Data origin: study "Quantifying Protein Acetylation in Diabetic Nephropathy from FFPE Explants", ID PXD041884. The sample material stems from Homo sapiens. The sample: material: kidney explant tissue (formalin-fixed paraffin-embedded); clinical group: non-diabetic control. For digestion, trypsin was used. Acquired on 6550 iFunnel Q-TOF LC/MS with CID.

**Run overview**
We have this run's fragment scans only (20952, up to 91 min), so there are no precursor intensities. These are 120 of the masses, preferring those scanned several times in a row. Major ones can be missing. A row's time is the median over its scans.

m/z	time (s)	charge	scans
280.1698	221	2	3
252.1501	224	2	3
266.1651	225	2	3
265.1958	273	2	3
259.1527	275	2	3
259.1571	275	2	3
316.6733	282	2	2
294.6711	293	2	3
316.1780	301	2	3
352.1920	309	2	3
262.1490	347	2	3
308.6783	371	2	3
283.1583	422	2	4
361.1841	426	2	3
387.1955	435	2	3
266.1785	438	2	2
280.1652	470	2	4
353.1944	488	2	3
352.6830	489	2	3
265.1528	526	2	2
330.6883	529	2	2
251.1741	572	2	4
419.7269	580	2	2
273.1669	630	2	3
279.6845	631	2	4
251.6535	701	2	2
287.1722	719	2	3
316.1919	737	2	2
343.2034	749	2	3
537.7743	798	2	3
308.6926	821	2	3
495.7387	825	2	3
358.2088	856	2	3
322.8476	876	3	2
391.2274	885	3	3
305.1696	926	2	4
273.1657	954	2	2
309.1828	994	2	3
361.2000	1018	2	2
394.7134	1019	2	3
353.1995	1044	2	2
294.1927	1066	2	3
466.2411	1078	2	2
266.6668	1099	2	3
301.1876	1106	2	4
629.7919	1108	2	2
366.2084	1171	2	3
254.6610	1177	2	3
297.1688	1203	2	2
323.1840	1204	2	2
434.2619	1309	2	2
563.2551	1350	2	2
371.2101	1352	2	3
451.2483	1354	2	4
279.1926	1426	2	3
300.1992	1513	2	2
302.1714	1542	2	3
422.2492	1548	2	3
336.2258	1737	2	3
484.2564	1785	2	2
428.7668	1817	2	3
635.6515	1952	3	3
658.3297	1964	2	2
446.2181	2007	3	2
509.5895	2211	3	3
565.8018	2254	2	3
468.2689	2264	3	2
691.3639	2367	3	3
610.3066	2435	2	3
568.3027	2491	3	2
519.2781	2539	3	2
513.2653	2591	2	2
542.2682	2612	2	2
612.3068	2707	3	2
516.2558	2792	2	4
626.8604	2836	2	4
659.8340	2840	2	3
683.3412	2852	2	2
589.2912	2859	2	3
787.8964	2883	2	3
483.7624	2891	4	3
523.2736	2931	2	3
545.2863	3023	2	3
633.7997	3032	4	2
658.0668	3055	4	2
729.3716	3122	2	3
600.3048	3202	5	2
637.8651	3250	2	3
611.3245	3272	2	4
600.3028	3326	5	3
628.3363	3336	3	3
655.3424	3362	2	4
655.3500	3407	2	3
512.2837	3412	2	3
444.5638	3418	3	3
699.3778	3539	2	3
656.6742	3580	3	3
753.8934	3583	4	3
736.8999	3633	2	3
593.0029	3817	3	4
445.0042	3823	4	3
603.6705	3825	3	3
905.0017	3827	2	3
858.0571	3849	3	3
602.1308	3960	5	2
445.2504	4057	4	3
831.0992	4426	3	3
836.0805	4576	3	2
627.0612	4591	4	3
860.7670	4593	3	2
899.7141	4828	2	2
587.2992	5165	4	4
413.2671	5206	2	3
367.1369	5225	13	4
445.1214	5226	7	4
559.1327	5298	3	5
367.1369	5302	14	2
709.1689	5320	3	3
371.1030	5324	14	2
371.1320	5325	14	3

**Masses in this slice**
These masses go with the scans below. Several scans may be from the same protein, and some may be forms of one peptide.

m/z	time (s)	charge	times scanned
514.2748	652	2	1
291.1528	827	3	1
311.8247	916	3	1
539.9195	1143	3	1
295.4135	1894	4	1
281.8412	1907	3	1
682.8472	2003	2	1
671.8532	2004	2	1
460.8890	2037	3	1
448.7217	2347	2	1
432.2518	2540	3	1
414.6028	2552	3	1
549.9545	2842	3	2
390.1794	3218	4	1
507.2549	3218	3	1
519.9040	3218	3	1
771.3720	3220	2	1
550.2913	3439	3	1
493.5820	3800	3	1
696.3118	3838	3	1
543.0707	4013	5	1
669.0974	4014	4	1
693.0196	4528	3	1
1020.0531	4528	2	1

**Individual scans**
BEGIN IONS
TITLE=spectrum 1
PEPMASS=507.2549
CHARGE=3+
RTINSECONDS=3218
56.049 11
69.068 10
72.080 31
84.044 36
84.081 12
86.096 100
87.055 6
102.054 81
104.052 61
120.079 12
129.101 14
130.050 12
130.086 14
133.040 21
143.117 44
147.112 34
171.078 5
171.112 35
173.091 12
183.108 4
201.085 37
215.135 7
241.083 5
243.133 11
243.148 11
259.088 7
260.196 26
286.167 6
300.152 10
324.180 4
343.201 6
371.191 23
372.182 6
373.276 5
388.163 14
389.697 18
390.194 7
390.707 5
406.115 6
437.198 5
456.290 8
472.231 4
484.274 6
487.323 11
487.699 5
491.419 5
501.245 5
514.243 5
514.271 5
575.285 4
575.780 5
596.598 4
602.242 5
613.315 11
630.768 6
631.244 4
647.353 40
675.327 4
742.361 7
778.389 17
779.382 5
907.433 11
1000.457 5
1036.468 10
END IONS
Peak labels:
  72.080 V immonium
  84.044 E-H2O immonium
  84.081 K-NH3 immonium
  86.096 L/I immonium
  87.055 N immonium
  102.054 E immonium
  104.052 M immonium
  129.101 y1-H2O
  130.086 y1-NH3
  143.117 a2
  147.112 y1
  171.112 b2
  173.091 AE-CO internal
  201.085 AE internal
  243.133 EI internal
  260.196 y2
  300.152 VAE internal
  324.180 y5++
  371.191 b4
  373.276 y3
  388.163 C(cam)NI internal
  389.697 y6++
  484.274 b5
  487.323 y4
  501.245 precursor-H2O+++
  575.285 y9++
  613.315 b6
  647.353 y5
  675.327 y11++
  742.361 b7
  778.389 y6
  907.433 y7
  1036.468 y8
Proposed sequence: AVAEIEEMC(cam)NILK
Estimated confidence: near certain, 99%

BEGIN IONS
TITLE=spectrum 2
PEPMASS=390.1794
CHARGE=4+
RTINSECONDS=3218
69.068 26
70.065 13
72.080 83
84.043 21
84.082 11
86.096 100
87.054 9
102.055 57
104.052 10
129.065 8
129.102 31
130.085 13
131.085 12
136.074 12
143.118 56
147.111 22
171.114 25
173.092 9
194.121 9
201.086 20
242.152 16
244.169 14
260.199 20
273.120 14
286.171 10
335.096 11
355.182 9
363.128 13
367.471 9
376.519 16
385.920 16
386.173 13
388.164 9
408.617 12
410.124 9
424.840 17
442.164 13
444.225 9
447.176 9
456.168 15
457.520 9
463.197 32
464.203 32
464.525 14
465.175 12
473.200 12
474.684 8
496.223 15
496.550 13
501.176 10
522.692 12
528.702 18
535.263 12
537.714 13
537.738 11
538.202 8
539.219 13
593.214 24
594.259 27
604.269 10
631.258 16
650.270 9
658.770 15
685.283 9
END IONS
Against scan 1, this peptide measures about 37.95 Da heavier. Recurring here: scan 1's b2, y1 and y2. Moved by the same mass, divided by the ion's charge: scan 1's y9++ to 594.259.
Peak labels:
  72.080 V immonium
  84.082 K-NH3 immonium
  86.096 L/I immonium
  102.055 E immonium
  104.052 M immonium
  129.102 y1-H2O
  130.085 y1-NH3
  143.118 a2
  147.111 y1
  171.114 b2
  173.092 AE-CO internal
  201.086 AE internal
  242.152 b3
  244.169 y4++
  260.199 y2
  385.920 precursor-NH3++++
  386.173 precursor-NH3++++ isotope
  388.164 C(cam)NI internal
  410.124 IEE(ca) internal
  473.200 y7++
  528.702 y8-H2O++
  537.714 y8++
  594.259 y9++
  650.270 y10-NH3++
  658.770 y10++
  685.283 y11-H2O++
Proposed sequence: AVAEIEEMC(cam)NILK, carrying a calcium ion in place of two protons (+37.947 Da) at an undetermined site
Estimated confidence: very likely, 90%

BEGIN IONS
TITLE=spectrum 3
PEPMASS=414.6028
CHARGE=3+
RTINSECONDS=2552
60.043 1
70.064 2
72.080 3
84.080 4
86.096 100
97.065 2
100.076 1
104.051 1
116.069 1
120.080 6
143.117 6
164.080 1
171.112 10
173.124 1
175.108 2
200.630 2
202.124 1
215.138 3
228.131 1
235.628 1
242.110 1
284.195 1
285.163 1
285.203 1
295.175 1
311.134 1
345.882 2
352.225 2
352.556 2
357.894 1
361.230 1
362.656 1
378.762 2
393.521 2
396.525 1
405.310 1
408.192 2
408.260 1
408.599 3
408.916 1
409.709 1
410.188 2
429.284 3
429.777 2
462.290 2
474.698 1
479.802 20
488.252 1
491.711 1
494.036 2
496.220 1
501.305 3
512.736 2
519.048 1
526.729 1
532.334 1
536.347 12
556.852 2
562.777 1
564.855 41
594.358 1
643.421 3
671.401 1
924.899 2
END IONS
Peak labels:
  72.080 V immonium
  86.096 L/I immonium
  143.117 a2
  171.112 b2
  215.138 IT internal
  228.131 NI internal
  284.195 b3
  378.762 y6++
  408.599 precursor-H2O+++
  429.284 y7++
  479.802 y8++
  501.305 y4
  536.347 y9++
  564.855 y10++
  643.421 y5
Proposed sequence: LGITTIK(me)VNIR
Estimated confidence: very likely, 90%

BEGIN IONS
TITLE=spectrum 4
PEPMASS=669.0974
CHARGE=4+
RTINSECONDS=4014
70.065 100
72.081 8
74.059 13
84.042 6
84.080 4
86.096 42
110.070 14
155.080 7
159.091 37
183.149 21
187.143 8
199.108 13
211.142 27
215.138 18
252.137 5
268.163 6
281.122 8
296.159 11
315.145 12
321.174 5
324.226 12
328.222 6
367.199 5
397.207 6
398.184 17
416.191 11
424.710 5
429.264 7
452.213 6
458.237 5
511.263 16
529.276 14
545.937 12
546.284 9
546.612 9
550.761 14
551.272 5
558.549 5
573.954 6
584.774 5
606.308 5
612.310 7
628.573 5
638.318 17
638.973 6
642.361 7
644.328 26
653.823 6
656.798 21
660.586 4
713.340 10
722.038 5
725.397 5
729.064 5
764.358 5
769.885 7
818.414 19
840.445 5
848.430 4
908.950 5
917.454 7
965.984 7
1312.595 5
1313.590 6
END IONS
Peak labels:
  70.065 P immonium
  74.059 y1++
  84.080 K-NH3 immonium
  86.096 L/I immonium
  110.070 H immonium
  159.091 W immonium
  183.149 PI-CO internal
  187.143 TI-CO internal
  199.108 TP internal
  211.142 PI internal
  215.138 TI internal
  296.159 TPP internal
  315.145 b3
  321.174 y3
  324.226 PII internal
  328.222 TII internal
  397.207 TPPT internal
  398.184 b4-H2O
  416.191 b4
  452.213 y4
  458.237 GWTI internal
  511.263 b5-H2O
  529.276 b5
  545.937 y14+++
  550.761 y9++
  642.361 b6
  644.328 y17+++
  656.798 y11++
  713.340 y12++
  725.397 b7-H2O
  769.885 y13++
  818.414 y14++
  840.445 b8
  848.430 y7
  908.950 y16-NH3++
  917.454 y16++
  965.984 y17++
  1312.595 y11
  1313.590 y11 isotope
Proposed sequence: AGWTIITPPTPIIPDDHPLWMSSK
Estimated confidence: near certain, 99%

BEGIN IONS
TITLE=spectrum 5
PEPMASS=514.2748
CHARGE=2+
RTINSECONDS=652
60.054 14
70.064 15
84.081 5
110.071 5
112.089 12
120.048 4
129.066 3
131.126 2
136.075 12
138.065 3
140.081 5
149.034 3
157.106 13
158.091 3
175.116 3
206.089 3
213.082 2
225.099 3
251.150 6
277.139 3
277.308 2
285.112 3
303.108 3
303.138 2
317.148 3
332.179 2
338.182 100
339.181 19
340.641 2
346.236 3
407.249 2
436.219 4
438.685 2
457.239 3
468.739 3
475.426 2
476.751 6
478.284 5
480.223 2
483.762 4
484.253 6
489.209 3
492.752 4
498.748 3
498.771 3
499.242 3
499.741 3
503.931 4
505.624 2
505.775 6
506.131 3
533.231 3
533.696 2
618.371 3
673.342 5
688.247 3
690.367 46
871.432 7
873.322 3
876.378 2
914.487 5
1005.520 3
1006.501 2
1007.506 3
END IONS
Peak labels:
  70.064 P immonium
  110.071 H immonium
  136.075 Y immonium
  157.106 y1-H2O
  158.091 y1-NH3
  175.116 y1
  277.139 b2-NH3
  338.182 y2
  407.249 b3
  436.219 y7++
  478.284 b4
  533.231 y4-NH3
  673.342 b6-NH3
  690.367 b6
  871.432 y7
Proposed sequence: RHLAPDYR
Estimated confidence: near certain, 98%

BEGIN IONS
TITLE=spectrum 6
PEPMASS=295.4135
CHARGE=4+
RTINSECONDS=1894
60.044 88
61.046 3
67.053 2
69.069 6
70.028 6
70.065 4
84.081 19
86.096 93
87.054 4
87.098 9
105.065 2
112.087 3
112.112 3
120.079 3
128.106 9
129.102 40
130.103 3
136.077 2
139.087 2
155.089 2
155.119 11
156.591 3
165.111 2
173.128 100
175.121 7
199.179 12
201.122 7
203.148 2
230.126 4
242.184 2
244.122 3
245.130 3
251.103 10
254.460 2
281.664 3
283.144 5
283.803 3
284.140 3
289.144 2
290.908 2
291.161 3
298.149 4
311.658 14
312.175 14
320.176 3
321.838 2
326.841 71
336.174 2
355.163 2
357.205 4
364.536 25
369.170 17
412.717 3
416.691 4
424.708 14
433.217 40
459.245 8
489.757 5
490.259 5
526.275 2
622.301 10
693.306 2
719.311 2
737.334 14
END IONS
Peak labels:
  60.044 a1
  61.046 a1 isotope
  84.081 K-NH3 immonium
  86.096 L/I immonium
  112.087 R-NH3 immonium
  120.079 F immonium
  136.077 Y immonium
  156.591 y2++
  173.128 a2
  175.121 y1
  201.122 b2
  230.126 y3++
  242.184 IK internal
  289.144 y6+++
  290.908 precursor-H2O++++
  311.658 y4++
  312.175 y2
  326.841 y7+++
  364.536 y8+++
  369.170 y5++
  424.708 y6-NH3++
  433.217 y6++
  459.245 y3
  489.757 y7++
  490.259 y7++ isotope
  622.301 y4
  719.311 y5-H2O
  737.334 y5
Proposed sequence: SIIKDYFHR
Estimated confidence: near certain, 99%

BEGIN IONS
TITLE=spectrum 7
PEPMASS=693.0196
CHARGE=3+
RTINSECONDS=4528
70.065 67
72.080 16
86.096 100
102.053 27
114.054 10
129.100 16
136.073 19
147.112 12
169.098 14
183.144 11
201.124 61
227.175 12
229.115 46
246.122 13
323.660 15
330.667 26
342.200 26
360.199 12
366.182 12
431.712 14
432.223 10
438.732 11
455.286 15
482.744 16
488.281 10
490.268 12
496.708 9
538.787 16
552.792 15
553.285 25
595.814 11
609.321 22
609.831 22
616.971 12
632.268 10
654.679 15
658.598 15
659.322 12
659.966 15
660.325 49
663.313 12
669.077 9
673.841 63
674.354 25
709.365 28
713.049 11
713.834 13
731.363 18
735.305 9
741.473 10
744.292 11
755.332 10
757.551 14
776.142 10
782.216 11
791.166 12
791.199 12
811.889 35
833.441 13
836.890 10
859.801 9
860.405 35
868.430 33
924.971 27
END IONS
Peak labels:
  70.065 P immonium
  72.080 V immonium
  86.096 L/I immonium
  102.053 E immonium
  169.098 AP internal
  201.124 a2
  227.175 IL internal
  229.115 b2
  330.667 y5++
  342.200 b3
  366.182 y6++
  455.286 b4
  654.679 y17+++
  660.325 y5
  731.363 y6
  811.889 y14++
  860.405 y7
  868.430 y15++
  924.971 y16++
Proposed sequence: DILIVVGNEIIEAPMAWR with a calcium ion in place of two protons (+37.947 Da) (unlocalised)
Estimated confidence: toss-up, 40%
Lower-ranked matches: something else (toss-up, 60%)

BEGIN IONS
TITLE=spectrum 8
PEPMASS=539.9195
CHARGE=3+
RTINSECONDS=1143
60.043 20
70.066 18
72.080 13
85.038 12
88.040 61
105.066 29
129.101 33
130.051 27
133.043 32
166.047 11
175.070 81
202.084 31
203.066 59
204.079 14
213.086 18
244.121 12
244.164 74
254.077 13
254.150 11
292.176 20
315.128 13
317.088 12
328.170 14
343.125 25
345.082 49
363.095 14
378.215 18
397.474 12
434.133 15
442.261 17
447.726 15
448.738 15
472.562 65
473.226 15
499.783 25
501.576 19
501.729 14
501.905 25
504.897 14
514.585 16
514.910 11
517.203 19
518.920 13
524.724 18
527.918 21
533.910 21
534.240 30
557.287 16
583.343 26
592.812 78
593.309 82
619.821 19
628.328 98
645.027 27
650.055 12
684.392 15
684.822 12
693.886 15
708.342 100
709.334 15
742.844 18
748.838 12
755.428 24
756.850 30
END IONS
Peak labels:
  60.043 S immonium
  70.066 P immonium
  88.040 a1
  129.101 y1-H2O
  133.043 C(cam) immonium
  175.070 a2
  203.066 b2
  244.164 y2
  292.176 y5++
  345.082 b3-H2O
  363.095 b3
  378.215 y7++
  434.133 b4
  442.261 y8++
  472.562 y13+++
  499.783 y9++
  501.576 y14+++
  501.905 y14+++ isotope
  533.910 precursor-H2O+++
  534.240 precursor-NH3+++
  557.287 y10++
  583.343 y5
  592.812 y11++
  593.309 y11++ isotope
  619.821 y12-NH3++
  628.328 y12++
  684.392 y6
  708.342 y13++
  742.844 y14-H2O++
  755.428 y7
Proposed sequence: N(deam)SC(cam)AADDKATEPLPK
Estimated confidence: near certain, 98%

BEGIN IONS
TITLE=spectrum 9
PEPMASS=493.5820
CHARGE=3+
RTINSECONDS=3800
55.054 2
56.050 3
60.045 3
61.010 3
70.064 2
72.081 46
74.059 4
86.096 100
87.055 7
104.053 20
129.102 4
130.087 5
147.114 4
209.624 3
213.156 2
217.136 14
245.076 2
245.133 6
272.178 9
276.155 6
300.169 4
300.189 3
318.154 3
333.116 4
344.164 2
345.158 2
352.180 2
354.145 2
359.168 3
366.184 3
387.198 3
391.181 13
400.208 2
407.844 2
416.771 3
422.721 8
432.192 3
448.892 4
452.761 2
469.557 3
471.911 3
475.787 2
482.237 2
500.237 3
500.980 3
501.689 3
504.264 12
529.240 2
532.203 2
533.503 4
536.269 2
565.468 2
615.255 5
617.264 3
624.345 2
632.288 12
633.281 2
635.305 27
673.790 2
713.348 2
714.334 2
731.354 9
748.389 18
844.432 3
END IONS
Peak labels:
  60.045 S immonium
  72.081 V immonium
  74.059 y1++
  86.096 L/I immonium
  87.055 N immonium
  104.053 M immonium
  129.102 y1-H2O
  130.087 y1-NH3
  147.114 y1
  217.136 LM-CO internal
  245.076 DE internal
  245.133 LM internal
  272.178 a2
  276.155 y2
  300.169 b2
  318.154 y5++
  345.158 MNV internal
  366.184 y6-NH3++
  387.198 b3
  391.181 y3
  432.192 SMNV internal
  500.237 b4-H2O
  504.264 y4
  615.255 b5-NH3
  632.288 b5
  635.305 y5
  713.348 b6-H2O
  714.334 b6-NH3
  731.354 b6
  748.389 y6
  844.432 b7
Proposed sequence: WLSMNVLMLDEK
Estimated confidence: near certain, 99%

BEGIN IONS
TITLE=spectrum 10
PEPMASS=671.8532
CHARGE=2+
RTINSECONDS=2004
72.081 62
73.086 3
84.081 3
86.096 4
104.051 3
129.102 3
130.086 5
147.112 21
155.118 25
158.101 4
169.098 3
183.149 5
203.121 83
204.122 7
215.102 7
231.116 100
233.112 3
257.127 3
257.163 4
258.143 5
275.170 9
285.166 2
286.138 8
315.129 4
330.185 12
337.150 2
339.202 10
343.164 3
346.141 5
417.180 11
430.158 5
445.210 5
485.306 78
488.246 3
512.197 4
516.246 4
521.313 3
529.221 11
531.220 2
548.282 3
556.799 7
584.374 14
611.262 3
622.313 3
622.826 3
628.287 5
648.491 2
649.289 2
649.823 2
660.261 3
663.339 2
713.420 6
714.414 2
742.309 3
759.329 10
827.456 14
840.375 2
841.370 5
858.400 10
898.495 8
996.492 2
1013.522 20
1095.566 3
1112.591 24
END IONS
Peak labels:
  72.081 V immonium
  73.086 V immonium isotope
  84.081 K-NH3 immonium
  86.096 L/I immonium
  104.051 M immonium
  129.102 y1-H2O
  130.086 y1-NH3
  147.112 y1
  203.121 a2
  204.122 a2 isotope
  215.102 VD internal
  231.116 b2
  258.143 y2-NH3
  275.170 y2
  286.138 VDA internal
  315.129 ANE internal
  330.185 b3
  339.202 PIQ internal
  346.141 MVD internal
  417.180 MVDA internal
  430.158 DANE internal
  445.210 b4
  485.306 y4
  516.246 b5
  548.282 y10-NH3++
  556.799 y10++
  584.374 y5
  622.313 y11++
  663.339 precursor-NH3++
  713.420 y6
  742.309 b7-NH3
  759.329 b7
  827.456 y7
  841.370 b8-NH3
  858.400 b8
  898.495 y8
  996.492 y9-NH3
  1013.522 y9
  1095.566 y10-NH3
  1112.591 y10
Proposed sequence: VMVDANEVPIQK
Estimated confidence: near certain, 99%

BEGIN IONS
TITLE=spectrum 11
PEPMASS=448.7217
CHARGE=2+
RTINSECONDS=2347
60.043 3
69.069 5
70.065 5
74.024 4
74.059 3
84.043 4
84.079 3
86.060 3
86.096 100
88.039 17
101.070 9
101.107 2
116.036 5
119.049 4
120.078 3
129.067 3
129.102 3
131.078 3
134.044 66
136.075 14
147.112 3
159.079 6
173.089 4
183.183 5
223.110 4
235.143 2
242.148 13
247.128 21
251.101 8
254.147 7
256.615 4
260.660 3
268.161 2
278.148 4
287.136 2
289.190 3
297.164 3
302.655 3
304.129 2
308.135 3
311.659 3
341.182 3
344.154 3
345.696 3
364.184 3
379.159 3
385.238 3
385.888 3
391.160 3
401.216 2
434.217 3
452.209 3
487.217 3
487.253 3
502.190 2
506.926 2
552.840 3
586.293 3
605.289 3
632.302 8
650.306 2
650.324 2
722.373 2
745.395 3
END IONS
Peak labels:
  60.043 S immonium
  74.059 T immonium
  84.043 Q-NH3 immonium
  86.096 L/I immonium
  88.039 D immonium
  101.070 Q immonium
  116.036 y1-H2O
  134.044 y1
  136.075 Y immonium
  159.079 b2
  242.148 LQ internal
  247.128 y2
  251.101 SY internal
  254.147 b3-H2O
  364.184 SYL internal
  379.159 QSY internal
  487.253 b5
  632.302 b6-H2O
  650.306 b6
  745.395 b7-H2O
Proposed sequence: GTLQSYLD
Estimated confidence: very likely, 95%

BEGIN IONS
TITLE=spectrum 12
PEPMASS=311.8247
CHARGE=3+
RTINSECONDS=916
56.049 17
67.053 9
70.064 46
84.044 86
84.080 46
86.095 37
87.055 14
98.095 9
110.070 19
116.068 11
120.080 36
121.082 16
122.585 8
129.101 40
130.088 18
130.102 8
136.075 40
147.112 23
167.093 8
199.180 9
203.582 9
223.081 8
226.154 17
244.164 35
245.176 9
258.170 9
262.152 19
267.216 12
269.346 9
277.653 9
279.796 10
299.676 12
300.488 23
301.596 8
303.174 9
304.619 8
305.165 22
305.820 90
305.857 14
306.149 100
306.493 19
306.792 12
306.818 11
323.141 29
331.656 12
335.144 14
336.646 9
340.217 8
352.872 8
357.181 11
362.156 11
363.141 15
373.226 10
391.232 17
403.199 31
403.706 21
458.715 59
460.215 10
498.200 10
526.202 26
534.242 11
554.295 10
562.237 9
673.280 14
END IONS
Peak labels:
  70.064 P immonium
  84.044 Q-NH3 immonium
  84.080 K-NH3 immonium
  110.070 H immonium
  120.080 F immonium
  122.585 y2++
  129.101 y1-H2O
  130.088 y1-NH3
  136.075 Y immonium
  147.112 y1
  226.154 y2-H2O
  244.164 y2
  277.653 y4++
  305.820 precursor-H2O+++
  306.149 precursor-NH3+++
  336.646 b6-H2O++
  362.156 b4-H2O
  363.141 b4-NH3
  391.232 y3
  403.199 y7++
  526.202 b5-NH3
  554.295 y4
Proposed sequence: QGGHYFPK
Estimated confidence: near certain, 99%

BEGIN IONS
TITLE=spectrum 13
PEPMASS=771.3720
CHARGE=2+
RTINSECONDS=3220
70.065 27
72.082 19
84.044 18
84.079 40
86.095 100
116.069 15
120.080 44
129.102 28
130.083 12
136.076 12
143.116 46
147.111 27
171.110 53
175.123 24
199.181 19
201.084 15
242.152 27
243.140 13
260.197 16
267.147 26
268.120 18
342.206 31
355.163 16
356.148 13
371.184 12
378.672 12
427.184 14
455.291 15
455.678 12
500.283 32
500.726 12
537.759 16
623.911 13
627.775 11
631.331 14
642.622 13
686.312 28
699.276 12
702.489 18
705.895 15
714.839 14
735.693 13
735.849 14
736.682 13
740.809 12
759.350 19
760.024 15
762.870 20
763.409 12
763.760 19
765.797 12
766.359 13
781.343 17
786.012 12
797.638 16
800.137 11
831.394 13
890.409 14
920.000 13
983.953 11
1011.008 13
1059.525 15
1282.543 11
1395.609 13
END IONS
Peak labels: nothing assigned
Proposed sequence: unknown

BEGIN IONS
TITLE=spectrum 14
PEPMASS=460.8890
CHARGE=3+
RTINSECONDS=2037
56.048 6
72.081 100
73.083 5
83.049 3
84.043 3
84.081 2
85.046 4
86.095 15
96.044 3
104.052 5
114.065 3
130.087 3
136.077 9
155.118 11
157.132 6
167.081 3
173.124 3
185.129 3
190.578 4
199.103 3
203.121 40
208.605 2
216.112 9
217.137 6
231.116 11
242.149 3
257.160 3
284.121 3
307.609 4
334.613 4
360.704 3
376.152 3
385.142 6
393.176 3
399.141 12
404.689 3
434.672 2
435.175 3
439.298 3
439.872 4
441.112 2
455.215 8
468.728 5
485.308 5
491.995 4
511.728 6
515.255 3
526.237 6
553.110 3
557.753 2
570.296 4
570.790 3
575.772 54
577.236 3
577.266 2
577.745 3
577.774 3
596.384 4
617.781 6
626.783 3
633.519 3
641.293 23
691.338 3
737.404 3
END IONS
Peak labels: nothing assigned
Proposed sequence: no peptide assigned

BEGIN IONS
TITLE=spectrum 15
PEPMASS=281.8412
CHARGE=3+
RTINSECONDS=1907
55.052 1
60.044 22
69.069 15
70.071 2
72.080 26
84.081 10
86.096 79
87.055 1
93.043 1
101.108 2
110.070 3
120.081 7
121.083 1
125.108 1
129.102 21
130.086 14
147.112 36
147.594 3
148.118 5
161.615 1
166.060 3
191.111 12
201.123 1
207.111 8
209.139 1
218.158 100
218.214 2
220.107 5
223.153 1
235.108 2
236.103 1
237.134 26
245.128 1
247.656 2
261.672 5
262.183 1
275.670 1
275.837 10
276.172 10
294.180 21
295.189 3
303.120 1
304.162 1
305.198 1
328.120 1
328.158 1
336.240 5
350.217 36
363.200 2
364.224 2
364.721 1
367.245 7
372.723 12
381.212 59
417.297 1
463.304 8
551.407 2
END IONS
Peak labels:
  60.044 S immonium
  72.080 V immonium
  84.081 K-NH3 immonium
  86.096 L/I immonium
  101.108 K immonium
  110.070 H immonium
  120.081 F immonium
  121.083 F immonium isotope
  129.102 y1-H2O
  130.086 y1-NH3
  147.112 y1
  147.594 y2++
  191.111 y3++
  201.123 IS internal
  207.111 SF-CO internal
  209.139 a2
  223.153 b4-H2O++
  235.108 SF internal
  237.134 b2
  247.656 y4++
  275.670 b5++
  275.837 precursor-H2O+++
  276.172 y2-H2O
  294.180 y2
  295.189 y5-H2O++
  350.217 b3
  363.200 y3-H2O
  372.723 y6++
  381.212 y3
  463.304 b4
Proposed sequence: VHIISFK
Estimated confidence: near certain, 99%

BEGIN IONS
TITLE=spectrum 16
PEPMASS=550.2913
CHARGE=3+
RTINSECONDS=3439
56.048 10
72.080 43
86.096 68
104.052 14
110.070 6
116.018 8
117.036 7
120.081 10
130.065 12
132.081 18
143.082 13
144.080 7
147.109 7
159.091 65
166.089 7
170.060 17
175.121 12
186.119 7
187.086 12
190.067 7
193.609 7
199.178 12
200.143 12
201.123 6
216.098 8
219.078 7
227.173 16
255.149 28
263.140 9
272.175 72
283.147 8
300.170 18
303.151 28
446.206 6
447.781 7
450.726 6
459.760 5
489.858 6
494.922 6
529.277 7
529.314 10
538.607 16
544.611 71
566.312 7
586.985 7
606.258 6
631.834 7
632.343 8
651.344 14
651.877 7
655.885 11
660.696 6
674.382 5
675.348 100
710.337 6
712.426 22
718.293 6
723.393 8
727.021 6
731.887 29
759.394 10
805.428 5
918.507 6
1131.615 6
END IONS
Relative to scan 9, this peptide measures about 170.13 Da heavier. The peaks in common include scan 9's b2. Moved by the same mass: scan 9's y4 to 674.382 (y5 here), y5 to 805.428 (y6 here), y6 to 918.507 (y7 here).
Peak labels:
  72.080 V immonium
  86.096 L/I immonium
  104.052 M immonium
  159.091 W immonium
  175.121 y1
  201.123 LS internal
  219.078 SM internal
  272.175 a2
  300.170 b2
  446.206 LSMN internal
  459.760 y7++
  544.611 precursor-NH3+++
  566.312 y9++
  631.834 y10++
  674.382 y5
  675.348 y11++
  731.887 y12++
  805.428 y6
  918.507 y7
  1131.615 y9
Proposed sequence: WLSMNVLMLDEK(me)R
Estimated confidence: toss-up, 60%
Lower-ranked matches: WLSMNVLMLDE(me)KR (long shot, 15%); WLSMNVLMLD(me)EKR (long shot, 15%)
The fragments leave the site open.

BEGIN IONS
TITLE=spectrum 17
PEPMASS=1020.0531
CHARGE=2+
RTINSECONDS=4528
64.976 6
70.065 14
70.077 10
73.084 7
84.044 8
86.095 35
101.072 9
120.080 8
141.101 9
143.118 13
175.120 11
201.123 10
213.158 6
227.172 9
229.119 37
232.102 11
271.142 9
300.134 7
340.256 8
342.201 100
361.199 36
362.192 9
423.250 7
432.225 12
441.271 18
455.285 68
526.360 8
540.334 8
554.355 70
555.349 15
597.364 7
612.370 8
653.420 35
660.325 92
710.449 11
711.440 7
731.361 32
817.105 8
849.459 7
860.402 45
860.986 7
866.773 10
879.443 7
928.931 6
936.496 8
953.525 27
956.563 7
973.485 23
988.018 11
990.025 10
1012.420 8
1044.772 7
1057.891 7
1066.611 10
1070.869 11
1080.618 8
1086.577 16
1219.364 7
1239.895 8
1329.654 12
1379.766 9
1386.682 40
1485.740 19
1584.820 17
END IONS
Peak labels:
  70.065 P immonium
  84.044 E-H2O immonium
  86.095 L/I immonium
  175.120 y1
  201.123 a2
  213.158 IV internal
  229.119 b2
  300.134 APM internal
  340.256 ILI internal
  342.201 b3
  361.199 y2
  455.285 b4
  526.360 a5
  554.355 b5
  653.420 b6
  660.325 y5
  710.449 b7
  731.361 y6
  849.459 y15++
  860.402 y7
  936.496 b9-NH3
  953.525 b9
  973.485 y8
  1066.611 b10
  1086.577 y9
  1329.654 y11
  1379.766 b13
  1386.682 y12
  1485.740 y13
  1584.820 y14
Proposed sequence: DILIVVGNEIIEAPMAWR
Estimated confidence: near certain, 99%

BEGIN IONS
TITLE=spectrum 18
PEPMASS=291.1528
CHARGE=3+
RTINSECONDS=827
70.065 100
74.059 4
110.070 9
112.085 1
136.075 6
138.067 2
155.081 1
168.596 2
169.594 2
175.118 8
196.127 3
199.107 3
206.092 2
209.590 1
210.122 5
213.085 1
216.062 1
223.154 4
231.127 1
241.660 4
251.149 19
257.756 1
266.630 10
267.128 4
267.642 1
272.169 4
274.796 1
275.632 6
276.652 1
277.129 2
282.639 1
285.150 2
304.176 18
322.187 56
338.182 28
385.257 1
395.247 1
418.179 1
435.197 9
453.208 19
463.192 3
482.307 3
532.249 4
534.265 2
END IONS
Compared with scan 5, this peptide measures about 156.10 Da lighter. Shared peaks include that scan's y1 and y2. Moved by the same mass: that scan's b3 to 251.149 (b2 here), b4 to 322.187 (b3 here), b6 to 534.265 (b5 here).
Peak labels:
  70.065 P immonium
  110.070 H immonium
  112.085 R-NH3 immonium
  136.075 Y immonium
  169.594 y2++
  175.118 y1
  210.122 b4++
  213.085 PD internal
  223.154 a2
  251.149 b2
  266.630 y4-H2O++
  275.632 y4++
  285.150 precursor-H2O+++
  304.176 b3-H2O
  322.187 b3
  338.182 y2
  435.197 y3-H2O
  453.208 y3
  532.249 y4-H2O
  534.265 b5
Proposed sequence: HLAPDYR
Estimated confidence: near certain, 99%

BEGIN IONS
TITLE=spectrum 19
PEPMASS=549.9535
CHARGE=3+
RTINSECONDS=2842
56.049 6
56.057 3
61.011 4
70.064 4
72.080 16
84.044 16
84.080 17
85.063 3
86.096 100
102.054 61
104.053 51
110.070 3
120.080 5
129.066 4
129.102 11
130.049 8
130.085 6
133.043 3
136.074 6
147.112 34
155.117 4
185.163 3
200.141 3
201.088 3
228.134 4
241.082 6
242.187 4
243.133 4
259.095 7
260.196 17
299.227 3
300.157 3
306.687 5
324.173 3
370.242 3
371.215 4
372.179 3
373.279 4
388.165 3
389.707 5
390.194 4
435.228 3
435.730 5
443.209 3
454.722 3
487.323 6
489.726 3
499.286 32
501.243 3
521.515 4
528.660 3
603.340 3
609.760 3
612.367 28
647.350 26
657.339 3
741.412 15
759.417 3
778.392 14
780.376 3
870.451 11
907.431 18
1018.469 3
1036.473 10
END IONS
Compared with scan 1, this peptide measures about 128.10 Da heavier. Recurring here: that scan's y1, y2, y3, y4, y5, y6, y7 and y8. Moved by the same mass: that scan's b4 to 499.286 (b5 here), b5 to 612.367 (b6 here), b6 to 741.412 (b7 here), b7 to 870.451 (b8 here).
Peak labels:
  72.080 V immonium
  84.044 E-H2O immonium
  84.080 K-NH3 immonium
  86.096 L/I immonium
  102.054 E immonium
  104.053 M immonium
  129.102 y1-H2O
  130.085 y1-NH3
  133.043 C(cam) immonium
  147.112 y1
  200.141 b2
  201.088 AE internal
  228.134 NI internal
  242.187 y2-H2O
  243.133 EI internal
  260.196 y2
  306.687 b6++
  370.242 b4
  373.279 y3
  388.165 C(cam)NI internal
  435.730 b8++
  443.209 AEIE internal
  487.323 y4
  499.286 b5
  501.243 b9++
  612.367 b6
  647.350 y5
  741.412 b7
  778.392 y6
  870.451 b8
  907.431 y7
  1018.469 y8-H2O
  1036.473 y8
Proposed sequence: KAVAEIEEMC(cam)NILK
Estimated confidence: near certain, 99%

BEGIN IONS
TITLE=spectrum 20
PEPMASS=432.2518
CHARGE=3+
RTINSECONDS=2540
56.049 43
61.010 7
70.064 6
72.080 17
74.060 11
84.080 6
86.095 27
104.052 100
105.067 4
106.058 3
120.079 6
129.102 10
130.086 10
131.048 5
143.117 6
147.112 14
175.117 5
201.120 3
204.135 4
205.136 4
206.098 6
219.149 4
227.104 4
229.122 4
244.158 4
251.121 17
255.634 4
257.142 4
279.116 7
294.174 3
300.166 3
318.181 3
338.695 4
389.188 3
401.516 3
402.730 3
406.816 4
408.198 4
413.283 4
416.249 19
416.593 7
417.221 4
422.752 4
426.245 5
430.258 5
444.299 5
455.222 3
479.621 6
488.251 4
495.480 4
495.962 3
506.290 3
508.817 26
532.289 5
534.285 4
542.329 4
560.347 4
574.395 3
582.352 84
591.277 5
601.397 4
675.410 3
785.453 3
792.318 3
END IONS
Peak labels: nothing assigned
Proposed sequence: none found

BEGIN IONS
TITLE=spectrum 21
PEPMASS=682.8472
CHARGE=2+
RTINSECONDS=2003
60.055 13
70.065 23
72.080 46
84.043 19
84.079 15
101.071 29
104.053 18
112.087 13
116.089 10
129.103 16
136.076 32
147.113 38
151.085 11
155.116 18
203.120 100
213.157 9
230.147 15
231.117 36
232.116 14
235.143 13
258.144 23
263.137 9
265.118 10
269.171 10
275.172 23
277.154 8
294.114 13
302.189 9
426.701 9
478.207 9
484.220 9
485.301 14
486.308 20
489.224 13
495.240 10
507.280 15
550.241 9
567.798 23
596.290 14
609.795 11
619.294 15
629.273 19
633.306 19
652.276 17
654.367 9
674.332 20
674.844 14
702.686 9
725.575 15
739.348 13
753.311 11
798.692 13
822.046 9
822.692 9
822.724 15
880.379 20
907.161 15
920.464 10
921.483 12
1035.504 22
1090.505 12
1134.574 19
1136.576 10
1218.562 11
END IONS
Against scan 10, this peptide measures about 21.99 Da heavier. Recurring here: scan 10's b2, y1, y2 and y4. Moved by the same mass, divided by the ion's charge: scan 10's b8 to 880.379, y8 to 920.464, y9 to 1035.504, y10 to 1134.574, y10++ to 567.798.
Peak labels:
  70.065 P immonium
  72.080 V immonium
  84.043 Q-NH3 immonium
  101.071 Q immonium
  104.053 M immonium
  129.103 y1-H2O
  147.113 y1
  203.120 a2
  231.117 b2
  258.144 y2-NH3
  275.172 y2
  302.189 a3
  485.301 y4
  567.798 y10++
  633.306 y11++
  674.332 precursor-NH3++
  880.379 b8
  920.464 y8
  1035.504 y9
  1090.505 b10
  1134.574 y10
  1218.562 b11
Proposed sequence: VMVDANEVPIQK and a sodium ion in place of a proton (+21.982 Da), position not fixed by the fragments
Estimated confidence: very likely, 90%

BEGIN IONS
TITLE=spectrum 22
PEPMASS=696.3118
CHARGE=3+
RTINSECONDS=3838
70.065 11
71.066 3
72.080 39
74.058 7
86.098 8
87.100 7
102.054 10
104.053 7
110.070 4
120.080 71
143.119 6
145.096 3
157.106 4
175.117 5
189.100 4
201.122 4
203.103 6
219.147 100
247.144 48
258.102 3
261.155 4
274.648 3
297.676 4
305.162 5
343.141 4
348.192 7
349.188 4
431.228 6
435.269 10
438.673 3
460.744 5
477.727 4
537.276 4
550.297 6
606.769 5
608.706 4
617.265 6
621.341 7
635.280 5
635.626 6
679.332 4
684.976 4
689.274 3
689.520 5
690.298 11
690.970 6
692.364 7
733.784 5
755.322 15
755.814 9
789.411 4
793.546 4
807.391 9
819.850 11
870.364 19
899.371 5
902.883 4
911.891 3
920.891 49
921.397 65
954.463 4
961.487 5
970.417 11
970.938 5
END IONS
Peak labels:
  70.065 P immonium
  72.080 V immonium
  86.098 L/I immonium
  102.054 E immonium
  120.080 F immonium
  157.106 y1-H2O
  175.117 y1
  201.122 VT internal
  203.103 TT internal
  219.147 a2
  247.144 b2
  348.192 b3
  431.228 b4-H2O
  435.269 y3
  550.297 y4
  621.341 y5
  690.298 precursor-H2O+++
  692.364 y6
  755.322 y12++
  807.391 y7
  819.850 y13++
  870.364 y14++
  911.891 y15-H2O++
  920.891 y15++
  921.397 y15++ isotope
  954.463 y8
  970.417 y16++
Proposed sequence: FVTTEFEPC(cam)FDAADFIR with a sodium ion in place of a proton (+21.982 Da); the site is not settled
Estimated confidence: very likely, 90%

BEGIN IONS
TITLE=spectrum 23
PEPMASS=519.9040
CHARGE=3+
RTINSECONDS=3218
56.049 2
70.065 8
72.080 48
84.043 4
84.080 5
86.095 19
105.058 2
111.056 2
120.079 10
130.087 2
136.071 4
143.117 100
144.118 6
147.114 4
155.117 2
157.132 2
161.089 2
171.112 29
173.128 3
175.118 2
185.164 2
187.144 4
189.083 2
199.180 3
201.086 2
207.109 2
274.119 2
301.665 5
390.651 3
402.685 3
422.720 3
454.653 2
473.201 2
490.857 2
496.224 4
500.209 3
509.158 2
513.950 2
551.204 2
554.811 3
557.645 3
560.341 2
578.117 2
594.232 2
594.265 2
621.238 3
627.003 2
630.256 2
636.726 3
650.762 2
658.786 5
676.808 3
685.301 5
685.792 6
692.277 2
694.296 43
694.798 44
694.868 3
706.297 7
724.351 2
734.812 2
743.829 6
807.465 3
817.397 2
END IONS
Same neutral mass as scan 2, at another charge and at about the same time. Shared peaks include scan 2's b2, y1, y7++ and y9++.
Peak labels:
  72.080 V immonium
  84.043 E-H2O immonium
  84.080 K-NH3 immonium
  86.095 L/I immonium
  130.087 y1-NH3
  143.117 a2
  147.114 y1
  171.112 b2
  187.144 y3++
  201.086 AE internal
  473.201 y7++
  496.224 y12+++
  594.265 y9++
  658.786 y10++
  685.301 y11-H2O++
  685.792 y11-NH3++
  694.296 y11++
  694.798 y11++ isotope
  743.829 y12++
Proposed sequence: AVAEIEEMC(cam)NILK with a calcium ion in place of two protons (+37.947 Da); the site is not settled
Estimated confidence: very likely, 90%

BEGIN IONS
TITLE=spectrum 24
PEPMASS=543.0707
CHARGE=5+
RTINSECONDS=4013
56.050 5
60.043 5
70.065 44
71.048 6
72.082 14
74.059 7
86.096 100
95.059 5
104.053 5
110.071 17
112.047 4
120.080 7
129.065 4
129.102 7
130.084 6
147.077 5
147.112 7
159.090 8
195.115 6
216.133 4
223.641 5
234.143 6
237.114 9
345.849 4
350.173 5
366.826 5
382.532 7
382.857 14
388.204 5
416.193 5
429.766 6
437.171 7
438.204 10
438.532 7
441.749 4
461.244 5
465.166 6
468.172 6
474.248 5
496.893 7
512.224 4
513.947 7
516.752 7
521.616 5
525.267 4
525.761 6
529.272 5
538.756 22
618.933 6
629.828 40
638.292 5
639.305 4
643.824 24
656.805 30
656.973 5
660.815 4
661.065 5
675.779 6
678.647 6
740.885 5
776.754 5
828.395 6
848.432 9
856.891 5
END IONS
Peak labels:
  60.043 S immonium
  70.065 P immonium
  74.059 y1++
  86.096 L/I immonium
  104.053 M immonium
  110.071 H immonium
  129.065 b2
  129.102 y1-H2O
  130.084 y1-NH3
  147.112 y1
  159.090 W immonium
  216.133 y2-H2O
  234.143 y2
  416.193 b4
  529.272 b5
  638.292 y5
  656.973 y17+++
  675.779 y11++
  848.432 y7
Proposed sequence: AGWTIITPPTPIIPDDHPLWMSSK plus a calcium ion in place of two protons (+37.947 Da), site not determined
Estimated confidence: toss-up, 40%
Lower-ranked matches: something else (toss-up, 60%)

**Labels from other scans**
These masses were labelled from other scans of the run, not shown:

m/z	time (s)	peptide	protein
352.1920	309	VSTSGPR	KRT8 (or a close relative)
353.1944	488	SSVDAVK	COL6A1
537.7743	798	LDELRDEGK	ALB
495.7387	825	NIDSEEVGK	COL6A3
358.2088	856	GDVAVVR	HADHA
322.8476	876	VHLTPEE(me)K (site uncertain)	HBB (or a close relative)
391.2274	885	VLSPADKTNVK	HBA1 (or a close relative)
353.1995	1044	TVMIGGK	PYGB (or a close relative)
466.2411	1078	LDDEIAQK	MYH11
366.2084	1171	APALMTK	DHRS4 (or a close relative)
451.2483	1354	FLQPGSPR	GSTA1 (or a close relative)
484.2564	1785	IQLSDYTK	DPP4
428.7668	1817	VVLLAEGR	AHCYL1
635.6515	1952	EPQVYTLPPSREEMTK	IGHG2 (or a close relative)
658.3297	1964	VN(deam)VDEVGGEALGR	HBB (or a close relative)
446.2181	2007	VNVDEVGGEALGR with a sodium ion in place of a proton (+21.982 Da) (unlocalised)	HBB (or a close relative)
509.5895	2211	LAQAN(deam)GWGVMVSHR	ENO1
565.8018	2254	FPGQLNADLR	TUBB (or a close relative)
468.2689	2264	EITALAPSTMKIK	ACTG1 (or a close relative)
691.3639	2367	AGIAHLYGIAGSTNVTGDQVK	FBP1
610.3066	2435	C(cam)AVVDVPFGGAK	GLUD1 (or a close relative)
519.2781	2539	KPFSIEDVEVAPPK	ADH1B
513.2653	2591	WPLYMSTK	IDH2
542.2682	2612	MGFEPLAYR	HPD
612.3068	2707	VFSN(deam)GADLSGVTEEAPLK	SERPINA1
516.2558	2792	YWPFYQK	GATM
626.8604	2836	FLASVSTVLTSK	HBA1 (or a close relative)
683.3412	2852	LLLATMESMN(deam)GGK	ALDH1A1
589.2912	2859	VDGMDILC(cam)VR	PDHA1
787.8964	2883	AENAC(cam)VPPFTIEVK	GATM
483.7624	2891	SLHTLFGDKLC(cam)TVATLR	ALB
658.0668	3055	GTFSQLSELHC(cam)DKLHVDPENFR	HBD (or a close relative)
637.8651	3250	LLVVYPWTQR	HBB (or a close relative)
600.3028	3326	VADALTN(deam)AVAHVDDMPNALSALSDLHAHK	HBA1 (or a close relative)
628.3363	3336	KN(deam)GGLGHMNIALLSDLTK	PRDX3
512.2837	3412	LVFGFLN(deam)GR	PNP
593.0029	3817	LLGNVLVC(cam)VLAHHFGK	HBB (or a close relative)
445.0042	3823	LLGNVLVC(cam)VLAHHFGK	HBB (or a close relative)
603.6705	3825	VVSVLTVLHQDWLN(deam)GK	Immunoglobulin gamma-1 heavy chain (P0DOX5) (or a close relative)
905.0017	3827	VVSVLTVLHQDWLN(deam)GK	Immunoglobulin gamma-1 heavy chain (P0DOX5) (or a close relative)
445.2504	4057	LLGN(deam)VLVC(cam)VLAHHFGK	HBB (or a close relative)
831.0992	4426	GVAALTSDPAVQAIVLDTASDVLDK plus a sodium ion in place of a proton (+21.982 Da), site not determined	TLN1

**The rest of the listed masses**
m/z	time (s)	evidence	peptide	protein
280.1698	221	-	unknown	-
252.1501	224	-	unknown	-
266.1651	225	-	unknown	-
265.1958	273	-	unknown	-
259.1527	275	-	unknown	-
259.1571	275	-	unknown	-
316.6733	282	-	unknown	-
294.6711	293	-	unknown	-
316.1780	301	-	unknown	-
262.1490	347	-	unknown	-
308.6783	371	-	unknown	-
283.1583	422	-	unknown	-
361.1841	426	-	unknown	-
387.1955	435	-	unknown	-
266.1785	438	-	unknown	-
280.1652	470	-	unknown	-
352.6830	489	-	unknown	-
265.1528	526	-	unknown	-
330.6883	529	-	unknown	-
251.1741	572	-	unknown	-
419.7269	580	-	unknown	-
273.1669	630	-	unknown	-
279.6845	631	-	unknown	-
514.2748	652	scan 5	RHLAPDYR	GATM
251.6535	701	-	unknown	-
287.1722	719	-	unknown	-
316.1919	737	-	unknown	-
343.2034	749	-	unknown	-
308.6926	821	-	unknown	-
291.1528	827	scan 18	HLAPDYR	GATM
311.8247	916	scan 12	QGGHYFPK	GATM
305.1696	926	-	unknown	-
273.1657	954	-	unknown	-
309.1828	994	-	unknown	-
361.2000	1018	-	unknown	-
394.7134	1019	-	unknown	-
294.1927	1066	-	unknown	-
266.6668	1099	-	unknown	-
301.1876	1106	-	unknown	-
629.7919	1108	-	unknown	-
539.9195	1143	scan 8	N(deam)SC(cam)AADDKATEPLPK	GATM
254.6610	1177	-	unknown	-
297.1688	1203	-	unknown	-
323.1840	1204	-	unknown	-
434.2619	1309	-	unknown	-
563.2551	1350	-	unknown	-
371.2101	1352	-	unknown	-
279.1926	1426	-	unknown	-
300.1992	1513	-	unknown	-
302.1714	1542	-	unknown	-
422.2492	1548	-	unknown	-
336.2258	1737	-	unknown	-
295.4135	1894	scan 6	SIIKDYFHR	GATM
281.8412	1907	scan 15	VHIISFK	GATM
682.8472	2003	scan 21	VMVDANEVPIQK with a sodium ion in place of a proton (+21.982 Da) (unlocalised)	GATM
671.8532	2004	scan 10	VMVDANEVPIQK	GATM
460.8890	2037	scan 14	unknown	-
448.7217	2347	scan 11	GTLQSYLD	GATM
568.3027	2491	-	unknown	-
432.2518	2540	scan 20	unknown	-
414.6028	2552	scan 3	LGITTIK(me)VNIR	GATM
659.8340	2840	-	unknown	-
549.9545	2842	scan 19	KAVAEIEEMC(cam)NILK	GATM
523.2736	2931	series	probably an ethoxylated polymer, one of a series 44.026 Da apart in neutral mass	-
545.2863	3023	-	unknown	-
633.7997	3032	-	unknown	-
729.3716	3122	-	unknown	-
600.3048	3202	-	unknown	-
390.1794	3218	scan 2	AVAEIEEMC(cam)NILK + a calcium ion in place of two protons (+37.947 Da) (site open)	GATM
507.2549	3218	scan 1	AVAEIEEMC(cam)NILK	GATM
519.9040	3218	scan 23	AVAEIEEMC(cam)NILK with a calcium ion in place of two protons (+37.947 Da) (unlocalised)	GATM
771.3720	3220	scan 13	unknown	-
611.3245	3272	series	probably an ethoxylated polymer, one of a series 44.026 Da apart in neutral mass	-
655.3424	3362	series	probably an ethoxylated polymer, one of a series 44.026 Da apart in neutral mass	-
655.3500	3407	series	probably an ethoxylated polymer, one of a series 44.026 Da apart in neutral mass	-
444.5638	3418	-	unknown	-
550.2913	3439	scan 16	WLSMNVLMLDEK(me)R (site uncertain)	GATM
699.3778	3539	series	probably an ethoxylated polymer, one of a series 44.026 Da apart in neutral mass	-
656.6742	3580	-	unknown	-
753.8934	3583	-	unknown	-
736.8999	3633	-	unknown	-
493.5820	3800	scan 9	WLSMNVLMLDEK	GATM
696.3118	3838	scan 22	FVTTEFEPC(cam)FDAADFIR with a sodium ion in place of a proton (+21.982 Da); the site is not settled	GATM
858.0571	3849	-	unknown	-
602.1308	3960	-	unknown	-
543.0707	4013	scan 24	AGWTIITPPTPIIPDDHPLWMSSK, carrying a calcium ion in place of two protons (+37.947 Da) at an undetermined site (only a guess)	GATM, if the peptide is right
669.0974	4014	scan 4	AGWTIITPPTPIIPDDHPLWMSSK	GATM
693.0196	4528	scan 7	DILIVVGNEIIEAPMAWR and a calcium ion in place of two protons (+37.947 Da), position not fixed by the fragments (only a guess)	GATM, if the peptide is right
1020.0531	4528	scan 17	DILIVVGNEIIEAPMAWR	GATM
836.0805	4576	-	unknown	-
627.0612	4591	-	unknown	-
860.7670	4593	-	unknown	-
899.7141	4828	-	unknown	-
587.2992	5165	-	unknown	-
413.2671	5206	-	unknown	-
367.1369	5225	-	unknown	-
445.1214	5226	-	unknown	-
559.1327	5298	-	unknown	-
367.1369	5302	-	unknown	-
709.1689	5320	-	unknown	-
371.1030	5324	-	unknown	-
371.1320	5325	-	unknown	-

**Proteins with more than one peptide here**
- Scans 1, 2, 3, 4, 5, 6, 8, 9, 10, 11, 12, 15, 16, 17, 18, 19, 21, 22 and 23: 16 peptides of Glycine amidinotransferase, mitochondrial (GATM, P50440). These scans cover residues 48-62, 110-117, 122-135, 170-187, 198-206, 244-260, 283-297, 333-381, 386-396 and 416-423 of its 423 residues. Scans 7 and 24 may belong here too.